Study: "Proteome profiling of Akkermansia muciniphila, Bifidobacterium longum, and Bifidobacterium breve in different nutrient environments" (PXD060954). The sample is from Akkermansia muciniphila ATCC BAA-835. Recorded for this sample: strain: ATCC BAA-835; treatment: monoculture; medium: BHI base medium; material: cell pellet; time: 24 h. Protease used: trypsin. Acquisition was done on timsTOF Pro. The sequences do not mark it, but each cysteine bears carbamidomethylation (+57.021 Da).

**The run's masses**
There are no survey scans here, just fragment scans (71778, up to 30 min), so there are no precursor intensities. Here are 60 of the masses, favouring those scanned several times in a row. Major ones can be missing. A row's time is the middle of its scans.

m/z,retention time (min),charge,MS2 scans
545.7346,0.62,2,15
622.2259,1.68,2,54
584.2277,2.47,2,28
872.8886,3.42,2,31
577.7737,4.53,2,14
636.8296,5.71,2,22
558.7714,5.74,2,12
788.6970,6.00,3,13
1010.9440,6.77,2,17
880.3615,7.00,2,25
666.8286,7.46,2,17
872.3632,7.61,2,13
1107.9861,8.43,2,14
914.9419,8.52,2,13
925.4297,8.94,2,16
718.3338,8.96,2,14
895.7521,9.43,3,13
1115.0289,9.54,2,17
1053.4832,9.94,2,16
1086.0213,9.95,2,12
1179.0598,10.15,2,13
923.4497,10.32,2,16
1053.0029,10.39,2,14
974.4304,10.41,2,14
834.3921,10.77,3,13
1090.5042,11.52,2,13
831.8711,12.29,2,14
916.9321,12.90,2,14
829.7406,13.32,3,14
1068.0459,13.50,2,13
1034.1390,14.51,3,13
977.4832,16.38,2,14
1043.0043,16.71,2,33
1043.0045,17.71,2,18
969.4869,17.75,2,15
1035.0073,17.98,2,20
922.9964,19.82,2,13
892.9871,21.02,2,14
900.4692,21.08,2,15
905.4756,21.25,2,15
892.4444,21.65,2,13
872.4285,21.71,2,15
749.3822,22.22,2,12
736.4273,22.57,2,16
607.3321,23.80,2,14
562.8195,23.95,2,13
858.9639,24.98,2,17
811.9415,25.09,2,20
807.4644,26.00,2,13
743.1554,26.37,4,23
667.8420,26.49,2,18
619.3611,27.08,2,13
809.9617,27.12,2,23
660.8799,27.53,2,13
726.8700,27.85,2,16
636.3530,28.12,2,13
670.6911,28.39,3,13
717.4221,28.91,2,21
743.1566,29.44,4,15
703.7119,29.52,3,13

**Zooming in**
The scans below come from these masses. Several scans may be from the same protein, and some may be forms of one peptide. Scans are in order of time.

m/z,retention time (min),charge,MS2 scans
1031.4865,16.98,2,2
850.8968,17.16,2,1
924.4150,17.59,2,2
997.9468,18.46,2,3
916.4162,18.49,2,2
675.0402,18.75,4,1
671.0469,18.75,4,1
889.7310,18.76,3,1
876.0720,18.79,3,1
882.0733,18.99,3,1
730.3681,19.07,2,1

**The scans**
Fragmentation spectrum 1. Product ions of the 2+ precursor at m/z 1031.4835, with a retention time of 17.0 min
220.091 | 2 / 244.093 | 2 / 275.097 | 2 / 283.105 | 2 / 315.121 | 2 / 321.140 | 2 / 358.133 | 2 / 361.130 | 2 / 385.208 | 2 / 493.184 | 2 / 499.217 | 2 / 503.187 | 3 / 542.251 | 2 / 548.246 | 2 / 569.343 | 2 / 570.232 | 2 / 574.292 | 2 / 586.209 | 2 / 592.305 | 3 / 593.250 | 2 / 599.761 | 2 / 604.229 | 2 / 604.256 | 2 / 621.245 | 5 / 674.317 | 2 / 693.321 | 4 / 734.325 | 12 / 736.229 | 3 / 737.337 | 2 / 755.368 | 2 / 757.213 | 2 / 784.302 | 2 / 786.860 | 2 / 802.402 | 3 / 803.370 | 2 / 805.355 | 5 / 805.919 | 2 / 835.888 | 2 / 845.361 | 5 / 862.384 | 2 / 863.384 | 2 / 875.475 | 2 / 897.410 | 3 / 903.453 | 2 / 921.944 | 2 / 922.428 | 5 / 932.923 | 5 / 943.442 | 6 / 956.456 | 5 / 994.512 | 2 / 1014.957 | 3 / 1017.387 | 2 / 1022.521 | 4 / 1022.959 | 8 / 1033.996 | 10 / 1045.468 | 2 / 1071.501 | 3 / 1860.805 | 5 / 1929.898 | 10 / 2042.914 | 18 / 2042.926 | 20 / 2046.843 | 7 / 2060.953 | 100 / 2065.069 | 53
Likeliest peptide: VVAQHNYMSGLGALQGDTSN, 90%
Protein: Prepilin-type N-terminal cleavage/methylation domain-containing protein (Amuc_0394, B2UNC1)
Fragment assignments:
y2: 220.091
y3: 321.140
y5: 493.184
y6: 621.245
y7: 734.325
y8: 805.355
y9-NH3: 845.361
y9: 862.384
y9 M+1: 863.384
b18^2: 921.944
b8: 943.442
b19-H2O^2: 956.456
precursor-NH3^2: 1022.959
b19: 1929.898

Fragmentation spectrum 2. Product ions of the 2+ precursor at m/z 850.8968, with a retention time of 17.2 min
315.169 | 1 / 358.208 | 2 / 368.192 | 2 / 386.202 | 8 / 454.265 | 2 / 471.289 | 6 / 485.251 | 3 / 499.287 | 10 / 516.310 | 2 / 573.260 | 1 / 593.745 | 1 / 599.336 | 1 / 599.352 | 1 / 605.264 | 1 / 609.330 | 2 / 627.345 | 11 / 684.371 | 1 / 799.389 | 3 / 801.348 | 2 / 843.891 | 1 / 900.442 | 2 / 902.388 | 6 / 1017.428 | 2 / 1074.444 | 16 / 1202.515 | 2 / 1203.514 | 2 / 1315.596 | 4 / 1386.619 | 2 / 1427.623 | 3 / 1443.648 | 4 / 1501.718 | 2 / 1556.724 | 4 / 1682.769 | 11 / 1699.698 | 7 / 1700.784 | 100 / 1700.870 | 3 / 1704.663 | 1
Likeliest peptide: SGLGALQGDTSNDYFR, 99%
Protein: Prepilin-type N-terminal cleavage/methylation domain-containing protein (Amuc_0394, B2UNC1)
Fragment assignments:
b4: 315.169
a5: 358.208
b5-H2O: 368.192
b5: 386.202
a6: 471.289
y3: 485.251
b6: 499.287
a7: 599.352
b7-H2O: 609.330
b7: 627.345
b8: 684.371
b9: 799.389
y6: 801.348
b10: 900.442
y7: 902.388
y8: 1017.428
y9: 1074.444
y10: 1202.515
y10 M+1: 1203.514
y11: 1315.596
y12: 1386.619
y13: 1443.648
y14: 1556.724
precursor: 1700.784

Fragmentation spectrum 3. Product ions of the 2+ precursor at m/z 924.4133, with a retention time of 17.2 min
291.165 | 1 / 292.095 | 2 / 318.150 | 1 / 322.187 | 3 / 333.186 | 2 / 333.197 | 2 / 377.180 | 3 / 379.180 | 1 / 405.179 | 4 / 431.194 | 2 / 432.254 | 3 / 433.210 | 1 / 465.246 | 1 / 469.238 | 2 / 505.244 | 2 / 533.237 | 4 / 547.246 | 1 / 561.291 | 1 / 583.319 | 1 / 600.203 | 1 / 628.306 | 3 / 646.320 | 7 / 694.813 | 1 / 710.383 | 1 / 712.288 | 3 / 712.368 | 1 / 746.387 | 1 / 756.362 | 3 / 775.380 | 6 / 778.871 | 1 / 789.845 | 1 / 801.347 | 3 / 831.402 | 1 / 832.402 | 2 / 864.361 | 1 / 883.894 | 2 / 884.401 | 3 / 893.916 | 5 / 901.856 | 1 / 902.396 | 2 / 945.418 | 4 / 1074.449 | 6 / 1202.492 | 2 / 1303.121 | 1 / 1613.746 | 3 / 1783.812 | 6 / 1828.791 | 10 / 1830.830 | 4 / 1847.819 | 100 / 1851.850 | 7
Relative to scan 2, the neutral mass is about 147.03 Da heavier. Recurring here: scan 2's y6, y7, y9 and y10. Moved by the same mass: scan 2's b5 to 533.237 (b6 here), b6 to 646.320 (b7 here), b8 to 831.402 (b9 here).
Likeliest peptide: M(+15.99)SGLGALQGDTSNDYFR, 99%
Protein: Prepilin-type N-terminal cleavage/methylation domain-containing protein (Amuc_0394, B2UNC1)
Fragment assignments:
b3: 292.095
y2: 322.187
b4: 405.179
b6-CH4SO: 469.238
a6: 505.244
b6: 533.237
b7-H2O: 628.306
b7: 646.320
b8-CH4SO: 710.383
b8-H2O: 756.362
y14^2: 778.871
y6: 801.347
b9: 831.402
y7-H2O: 884.401
y7: 902.396
y9: 1074.449
y10: 1202.492
y15: 1613.746
precursor: 1847.819

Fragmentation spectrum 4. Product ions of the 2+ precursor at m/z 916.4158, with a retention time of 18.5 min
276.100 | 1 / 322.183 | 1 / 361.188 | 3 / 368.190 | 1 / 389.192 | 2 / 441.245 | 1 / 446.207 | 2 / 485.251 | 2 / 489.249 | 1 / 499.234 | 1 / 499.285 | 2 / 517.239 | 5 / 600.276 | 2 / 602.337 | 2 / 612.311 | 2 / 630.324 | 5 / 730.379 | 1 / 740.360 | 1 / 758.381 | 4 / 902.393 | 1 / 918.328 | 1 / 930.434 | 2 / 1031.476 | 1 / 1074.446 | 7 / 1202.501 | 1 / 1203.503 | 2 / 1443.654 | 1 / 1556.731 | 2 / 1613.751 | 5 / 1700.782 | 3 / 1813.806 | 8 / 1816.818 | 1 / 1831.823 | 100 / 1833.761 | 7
Against scan 3, the neutral mass is about 16.00 Da lighter. The peaks in common include scan 3's y2, y7, y9, y10 and y15. Moved by the same mass: that scan's b3 to 276.100, b4 to 389.192, b6 to 517.239, b7 to 630.324.
Likeliest peptide: MSGLGALQGDTSNDYFR, 99%
Protein: Prepilin-type N-terminal cleavage/methylation domain-containing protein (Amuc_0394, B2UNC1)
Fragment assignments:
b3: 276.100
y2: 322.183
a4: 361.188
b4: 389.192
b5: 446.207
y3: 485.251
a6: 489.249
b6-H2O: 499.234
b6: 517.239
y4: 600.276
b7-H2O: 612.311
b7: 630.324
b8: 758.381
y7: 902.393
b10: 930.434
b11: 1031.476
y9: 1074.446
y10: 1202.501
y10 M+1: 1203.503
y13: 1443.654
y14: 1556.731
y15: 1613.751
y16: 1700.782
precursor: 1831.823

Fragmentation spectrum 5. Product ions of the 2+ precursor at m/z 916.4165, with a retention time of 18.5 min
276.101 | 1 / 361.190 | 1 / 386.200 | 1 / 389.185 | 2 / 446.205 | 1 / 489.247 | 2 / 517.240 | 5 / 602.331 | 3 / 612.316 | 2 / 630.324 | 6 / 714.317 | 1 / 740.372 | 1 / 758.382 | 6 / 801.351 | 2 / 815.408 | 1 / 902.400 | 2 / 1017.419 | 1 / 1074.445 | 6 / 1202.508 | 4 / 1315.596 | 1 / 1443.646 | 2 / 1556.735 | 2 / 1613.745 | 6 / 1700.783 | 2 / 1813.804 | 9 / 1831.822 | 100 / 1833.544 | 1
The same precursor as scan 4 and at about the same time. The peaks in common include scan 4's b8, y7, y9, y10, y13, y14, y15 and y16.
Likeliest peptide: MSGLGALQGDTSNDYFR, 99%
Protein: Prepilin-type N-terminal cleavage/methylation domain-containing protein (Amuc_0394, B2UNC1)
Fragment assignments:
b3: 276.101
a4: 361.190
b4: 389.185
b5: 446.205
a6: 489.247
b6: 517.240
a7: 602.331
b7-H2O: 612.316
b7: 630.324
y5: 714.317
b8-H2O: 740.372
b8: 758.382
y6: 801.351
b9: 815.408
y7: 902.400
y8: 1017.419
y9: 1074.445
y10: 1202.508
y11: 1315.596
y13: 1443.646
y14: 1556.735
y15: 1613.745
y16: 1700.783
precursor: 1831.822

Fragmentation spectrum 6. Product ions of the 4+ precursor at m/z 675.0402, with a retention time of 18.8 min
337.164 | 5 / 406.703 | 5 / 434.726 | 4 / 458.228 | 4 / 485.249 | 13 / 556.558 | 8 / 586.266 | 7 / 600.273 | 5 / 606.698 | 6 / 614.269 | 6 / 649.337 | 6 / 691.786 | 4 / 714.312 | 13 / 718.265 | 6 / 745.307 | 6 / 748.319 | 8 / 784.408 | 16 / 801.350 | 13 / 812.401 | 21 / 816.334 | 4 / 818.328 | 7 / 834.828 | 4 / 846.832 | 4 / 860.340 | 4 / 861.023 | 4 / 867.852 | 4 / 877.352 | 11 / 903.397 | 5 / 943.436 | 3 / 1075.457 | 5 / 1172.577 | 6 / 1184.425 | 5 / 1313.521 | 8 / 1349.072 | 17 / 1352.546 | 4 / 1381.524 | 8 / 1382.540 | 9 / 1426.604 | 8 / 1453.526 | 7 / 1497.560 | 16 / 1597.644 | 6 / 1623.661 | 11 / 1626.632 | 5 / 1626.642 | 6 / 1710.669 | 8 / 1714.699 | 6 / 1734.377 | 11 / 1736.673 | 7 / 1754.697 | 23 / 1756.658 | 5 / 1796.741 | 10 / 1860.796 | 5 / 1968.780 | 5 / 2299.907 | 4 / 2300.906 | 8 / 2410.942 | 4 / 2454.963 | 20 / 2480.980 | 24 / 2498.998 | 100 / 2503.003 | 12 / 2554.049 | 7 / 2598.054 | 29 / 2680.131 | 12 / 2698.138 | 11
Likeliest peptide: VVAQHNYM(+15.99)SGLGALQGDTSNDYFR with a calcium ion in place of two protons (+37.947 Da); the site is not settled, 40% / other, 60%
Protein: Prepilin-type N-terminal cleavage/methylation domain-containing protein (Amuc_0394, B2UNC1), if the peptide is right
Fragment assignments:
b7^2: 406.703
y3: 485.249
y4: 600.273
b6: 649.337
y5: 714.312
a7: 784.408
y6: 801.350
b7: 812.401
precursor^2: 1349.072
y20: 2299.907
y20 M+1: 2300.906
y21-NH3: 2410.942
y22-H2O: 2480.980
y22: 2498.998
y23: 2598.054

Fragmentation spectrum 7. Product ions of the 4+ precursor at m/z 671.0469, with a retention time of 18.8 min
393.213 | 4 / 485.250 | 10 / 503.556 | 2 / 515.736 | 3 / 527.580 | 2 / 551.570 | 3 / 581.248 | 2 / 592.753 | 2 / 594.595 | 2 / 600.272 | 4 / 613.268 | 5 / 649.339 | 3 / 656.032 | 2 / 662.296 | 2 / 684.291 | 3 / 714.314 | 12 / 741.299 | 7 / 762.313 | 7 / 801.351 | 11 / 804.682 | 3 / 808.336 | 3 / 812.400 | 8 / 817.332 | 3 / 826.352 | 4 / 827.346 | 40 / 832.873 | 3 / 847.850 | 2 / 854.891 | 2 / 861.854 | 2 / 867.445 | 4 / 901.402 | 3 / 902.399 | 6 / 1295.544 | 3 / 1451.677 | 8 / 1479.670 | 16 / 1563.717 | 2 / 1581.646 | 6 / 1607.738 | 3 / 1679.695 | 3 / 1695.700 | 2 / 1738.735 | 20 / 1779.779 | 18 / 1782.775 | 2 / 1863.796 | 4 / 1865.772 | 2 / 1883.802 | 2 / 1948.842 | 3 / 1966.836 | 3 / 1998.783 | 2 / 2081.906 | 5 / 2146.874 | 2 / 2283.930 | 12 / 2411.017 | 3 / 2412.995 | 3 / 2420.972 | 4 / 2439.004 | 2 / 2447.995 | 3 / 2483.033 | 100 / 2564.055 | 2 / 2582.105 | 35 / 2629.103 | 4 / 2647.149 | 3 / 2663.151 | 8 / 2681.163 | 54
Likeliest peptide: none found

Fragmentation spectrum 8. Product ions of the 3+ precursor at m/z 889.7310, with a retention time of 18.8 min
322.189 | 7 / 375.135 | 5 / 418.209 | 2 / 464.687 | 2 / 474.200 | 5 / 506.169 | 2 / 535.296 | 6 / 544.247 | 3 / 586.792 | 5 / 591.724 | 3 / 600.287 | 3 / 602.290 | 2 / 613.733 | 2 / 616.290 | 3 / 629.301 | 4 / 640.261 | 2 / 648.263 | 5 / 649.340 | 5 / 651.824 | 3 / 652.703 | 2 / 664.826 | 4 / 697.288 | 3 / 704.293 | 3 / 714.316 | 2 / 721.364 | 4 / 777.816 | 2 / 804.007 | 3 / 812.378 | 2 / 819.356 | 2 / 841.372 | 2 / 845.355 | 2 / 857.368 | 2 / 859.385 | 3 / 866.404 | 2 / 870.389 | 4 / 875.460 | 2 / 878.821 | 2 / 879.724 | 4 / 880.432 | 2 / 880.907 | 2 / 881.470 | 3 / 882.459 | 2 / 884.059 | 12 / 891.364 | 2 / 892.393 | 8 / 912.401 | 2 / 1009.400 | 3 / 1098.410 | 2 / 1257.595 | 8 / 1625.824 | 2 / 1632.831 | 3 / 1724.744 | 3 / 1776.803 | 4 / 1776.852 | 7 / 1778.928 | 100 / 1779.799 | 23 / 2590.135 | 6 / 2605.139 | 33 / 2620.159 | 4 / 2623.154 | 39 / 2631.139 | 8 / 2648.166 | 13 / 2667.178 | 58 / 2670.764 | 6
Likeliest peptide: VVAQHNYMSGLGALQGDTSNDYFR with an aluminium ion in place of three protons (+23.958 Da); the site is not settled, 90%
Protein: Prepilin-type N-terminal cleavage/methylation domain-containing protein (Amuc_0394, B2UNC1)
Fragment assignments:
y2: 322.189
b5: 535.296
b10^2: 544.247
y4: 600.287
y10^2: 613.733
b12^2: 629.301
b6: 649.340
b13^2: 664.826
y5-NH3: 697.288
y5: 714.316
b14^2: 721.364
y15^2: 819.356
precursor-NH3^3: 884.059
y9: 1098.410
b12: 1257.595
y16: 1724.744
precursor: 2667.178

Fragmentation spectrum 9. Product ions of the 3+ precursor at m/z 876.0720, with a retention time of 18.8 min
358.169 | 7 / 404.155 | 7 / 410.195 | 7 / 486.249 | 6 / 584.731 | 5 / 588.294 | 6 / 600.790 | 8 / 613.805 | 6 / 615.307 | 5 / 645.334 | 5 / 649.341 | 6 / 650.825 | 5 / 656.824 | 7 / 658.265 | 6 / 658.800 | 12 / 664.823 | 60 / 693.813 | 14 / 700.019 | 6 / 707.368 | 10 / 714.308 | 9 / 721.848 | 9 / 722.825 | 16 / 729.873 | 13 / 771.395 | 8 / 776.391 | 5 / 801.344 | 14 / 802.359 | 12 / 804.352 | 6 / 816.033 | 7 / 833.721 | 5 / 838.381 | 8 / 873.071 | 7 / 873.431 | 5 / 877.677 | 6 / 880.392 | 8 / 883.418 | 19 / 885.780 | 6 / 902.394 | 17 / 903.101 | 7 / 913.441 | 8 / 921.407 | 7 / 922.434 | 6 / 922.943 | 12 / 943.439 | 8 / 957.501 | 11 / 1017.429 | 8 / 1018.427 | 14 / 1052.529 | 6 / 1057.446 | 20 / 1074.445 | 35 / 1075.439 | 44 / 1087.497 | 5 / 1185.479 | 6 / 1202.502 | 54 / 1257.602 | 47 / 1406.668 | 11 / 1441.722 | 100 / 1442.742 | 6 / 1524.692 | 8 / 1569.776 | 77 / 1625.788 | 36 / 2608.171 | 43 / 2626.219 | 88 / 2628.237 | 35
Likeliest peptide: VVAQHNYMSGLGALQ(-17.03)GDTSNDYFR, 50% / other, 50%
Protein: Prepilin-type N-terminal cleavage/methylation domain-containing protein (Amuc_0394, B2UNC1), if the peptide is right
Fragment assignments:
y10-NH3^2: 584.731
b11^2: 600.790
b6: 649.341
b13^2: 664.823
y5: 714.308
y6: 801.344
y7: 902.394
b18^2: 913.441
b8: 943.439
y8: 1017.429
y9: 1074.445
b10: 1087.497
y10: 1185.479
b12: 1257.602
b14: 1441.722

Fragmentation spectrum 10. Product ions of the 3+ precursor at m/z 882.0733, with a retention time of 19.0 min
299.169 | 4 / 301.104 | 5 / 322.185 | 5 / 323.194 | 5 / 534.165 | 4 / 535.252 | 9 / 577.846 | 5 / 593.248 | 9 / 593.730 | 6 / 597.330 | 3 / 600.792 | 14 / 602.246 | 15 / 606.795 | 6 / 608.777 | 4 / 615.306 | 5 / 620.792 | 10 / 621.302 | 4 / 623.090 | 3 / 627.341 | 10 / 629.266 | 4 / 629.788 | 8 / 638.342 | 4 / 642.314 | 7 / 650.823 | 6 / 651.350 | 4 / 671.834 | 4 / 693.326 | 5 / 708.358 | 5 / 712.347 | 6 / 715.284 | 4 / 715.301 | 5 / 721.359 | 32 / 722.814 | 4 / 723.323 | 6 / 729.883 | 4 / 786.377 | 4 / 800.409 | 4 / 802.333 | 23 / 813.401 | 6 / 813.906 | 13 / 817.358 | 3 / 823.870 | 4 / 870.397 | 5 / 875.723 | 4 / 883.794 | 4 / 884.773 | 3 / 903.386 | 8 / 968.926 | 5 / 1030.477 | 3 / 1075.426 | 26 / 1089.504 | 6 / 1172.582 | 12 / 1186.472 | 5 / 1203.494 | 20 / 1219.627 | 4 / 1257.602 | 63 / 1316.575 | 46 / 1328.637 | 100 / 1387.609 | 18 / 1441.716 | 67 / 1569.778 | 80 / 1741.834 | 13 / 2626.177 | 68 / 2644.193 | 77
Compared with scan 8, the neutral mass is about 22.97 Da lighter. Recurring here: that scan's b12, b14^2 and y2. Shifted by that mass, divided by the ion's charge: scan 8's y9 to 1075.426, y10^2 to 602.246.
Likeliest peptide: VVAQHNYMSGLGALQGDTSN(+0.98)DYFR, 85% / other, 15%
Protein: Prepilin-type N-terminal cleavage/methylation domain-containing protein (Amuc_0394, B2UNC1)
Fragment assignments:
int(VAQ): 299.169
y2: 322.185
b10-H2O^2: 535.252
y10-H2O^2: 593.248
y10-NH3^2: 593.730
b11^2: 600.792
y10^2: 602.246
b12-NH3^2: 620.792
b14-H2O^2: 712.347
y5: 715.301
b14^2: 721.359
y13^2: 722.814
y6: 802.333
b16^2: 813.906
y7: 903.386
b9: 1030.477
y9: 1075.426
y10-NH3: 1186.472
y10: 1203.494
b12: 1257.602
y11: 1316.575
b13: 1328.637
y12: 1387.609
b14: 1441.716
b15: 1569.778
b17: 1741.834
precursor: 2644.193

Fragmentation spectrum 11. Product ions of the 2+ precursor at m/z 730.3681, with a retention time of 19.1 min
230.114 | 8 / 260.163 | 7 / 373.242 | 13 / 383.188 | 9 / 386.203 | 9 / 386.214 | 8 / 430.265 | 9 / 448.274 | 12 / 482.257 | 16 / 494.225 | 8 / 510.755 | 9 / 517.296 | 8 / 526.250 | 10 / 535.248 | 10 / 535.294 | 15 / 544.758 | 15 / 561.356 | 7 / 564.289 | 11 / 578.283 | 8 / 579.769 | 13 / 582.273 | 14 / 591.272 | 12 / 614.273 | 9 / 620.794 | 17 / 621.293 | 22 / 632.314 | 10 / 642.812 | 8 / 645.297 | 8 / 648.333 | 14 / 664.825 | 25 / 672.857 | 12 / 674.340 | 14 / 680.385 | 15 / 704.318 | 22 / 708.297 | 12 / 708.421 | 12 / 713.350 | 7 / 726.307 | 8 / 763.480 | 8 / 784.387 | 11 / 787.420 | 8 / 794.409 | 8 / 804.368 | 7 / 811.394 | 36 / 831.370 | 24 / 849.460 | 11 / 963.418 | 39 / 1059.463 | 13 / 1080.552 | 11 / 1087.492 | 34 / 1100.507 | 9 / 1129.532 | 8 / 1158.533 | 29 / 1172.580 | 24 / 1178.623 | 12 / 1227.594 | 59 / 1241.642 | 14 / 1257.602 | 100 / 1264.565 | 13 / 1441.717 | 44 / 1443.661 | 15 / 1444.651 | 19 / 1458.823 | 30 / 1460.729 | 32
Compared with scan 8, this peptide measures about 1207.45 Da lighter. Recurring here: scan 8's b5, b12 and b13^2. Moved by the same mass: scan 8's y16 to 517.296 (y6 here).
Likeliest peptide: VVAQHNYMSGLGAL, 99%
Protein: Prepilin-type N-terminal cleavage/methylation domain-containing protein (Amuc_0394, B2UNC1)
Fragment assignments:
y3: 260.163
y4: 373.242
y5: 430.265
y6: 517.296
b10-H2O^2: 535.248
b5: 535.294
b12-NH3^2: 620.794
b12-NH3^2 M+1: 621.293
b6-NH3: 632.314
y7: 648.333
b13^2: 664.825
y8: 811.394
b10: 1087.492
b12: 1257.602

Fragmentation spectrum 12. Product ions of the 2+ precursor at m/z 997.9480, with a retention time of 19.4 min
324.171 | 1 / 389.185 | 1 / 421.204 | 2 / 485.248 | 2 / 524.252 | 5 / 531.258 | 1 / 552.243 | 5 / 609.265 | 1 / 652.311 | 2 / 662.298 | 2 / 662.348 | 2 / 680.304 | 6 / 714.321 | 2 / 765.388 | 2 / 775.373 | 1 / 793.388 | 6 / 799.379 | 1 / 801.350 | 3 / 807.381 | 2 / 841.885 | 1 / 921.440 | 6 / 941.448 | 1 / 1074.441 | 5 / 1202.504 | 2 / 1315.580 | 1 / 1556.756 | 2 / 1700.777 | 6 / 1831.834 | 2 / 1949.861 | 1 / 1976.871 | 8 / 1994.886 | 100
Compared with scan 5, the neutral mass is about 163.06 Da heavier. The peaks in common include that scan's y5, y6, y9, y10, y11 and y16. Moved by the same mass: that scan's b4 to 552.243 (b5 here), b5 to 609.265 (b6 here), b6 to 680.304 (b7 here), b7 to 793.388 (b8 here), b8 to 921.440 (b9 here).
Likeliest peptide: YMSGLGALQGDTSNDYFR, 99%
Protein: Prepilin-type N-terminal cleavage/methylation domain-containing protein (Amuc_0394, B2UNC1)
Fragment assignments:
int(MSGL): 389.185
y3: 485.248
a5: 524.252
b5: 552.243
b6: 609.265
a7: 652.311
b7-H2O: 662.298
b7: 680.304
y5: 714.321
a8: 765.388
b8-H2O: 775.373
b8: 793.388
y6: 801.350
y15^2: 807.381
y16-H2O^2: 841.885
b9: 921.440
y9: 1074.441
y10: 1202.504
y11: 1315.580
y16: 1700.777
y17: 1831.834
precursor: 1994.886

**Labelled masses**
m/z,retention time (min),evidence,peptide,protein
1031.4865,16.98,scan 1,VVAQHNYMSGLGALQGDTSN,Prepilin-type N-terminal cleavage/methylation domain-containing protein (B2UNC1)
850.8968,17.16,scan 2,SGLGALQGDTSNDYFR,Prepilin-type N-terminal cleavage/methylation domain-containing protein (B2UNC1)
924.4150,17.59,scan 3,M(+15.99)SGLGALQGDTSNDYFR,Prepilin-type N-terminal cleavage/methylation domain-containing protein (B2UNC1)
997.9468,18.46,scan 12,YMSGLGALQGDTSNDYFR,Prepilin-type N-terminal cleavage/methylation domain-containing protein (B2UNC1)
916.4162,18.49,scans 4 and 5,MSGLGALQGDTSNDYFR,Prepilin-type N-terminal cleavage/methylation domain-containing protein (B2UNC1)
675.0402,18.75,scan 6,"VVAQHNYM(+15.99)SGLGALQGDTSNDYFR, carrying a calcium ion in place of two protons (+37.947 Da) at an undetermined site (only a guess)","Prepilin-type N-terminal cleavage/methylation domain-containing protein (B2UNC1), if the peptide is right"
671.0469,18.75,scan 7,unknown,-
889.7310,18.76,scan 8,VVAQHNYMSGLGALQGDTSNDYFR + an aluminium ion in place of three protons (+23.958 Da) (site open),Prepilin-type N-terminal cleavage/methylation domain-containing protein (B2UNC1)
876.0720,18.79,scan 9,VVAQHNYMSGLGALQ(-17.03)GDTSNDYFR (only a guess),"Prepilin-type N-terminal cleavage/methylation domain-containing protein (B2UNC1), if the peptide is right"
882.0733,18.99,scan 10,VVAQHNYMSGLGALQGDTSN(+0.98)DYFR,Prepilin-type N-terminal cleavage/methylation domain-containing protein (B2UNC1)
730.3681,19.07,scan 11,VVAQHNYMSGLGAL,Prepilin-type N-terminal cleavage/methylation domain-containing protein (B2UNC1)

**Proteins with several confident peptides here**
- Scans 1, 2, 3, 4, 5, 8, 10, 11 and 12: 6 peptides of Prepilin-type N-terminal cleavage/methylation domain-containing protein (Amuc_0394, B2UNC1). These scans cover residues 81-104 of its 252 residues. Scans 6 and 9 may belong here too.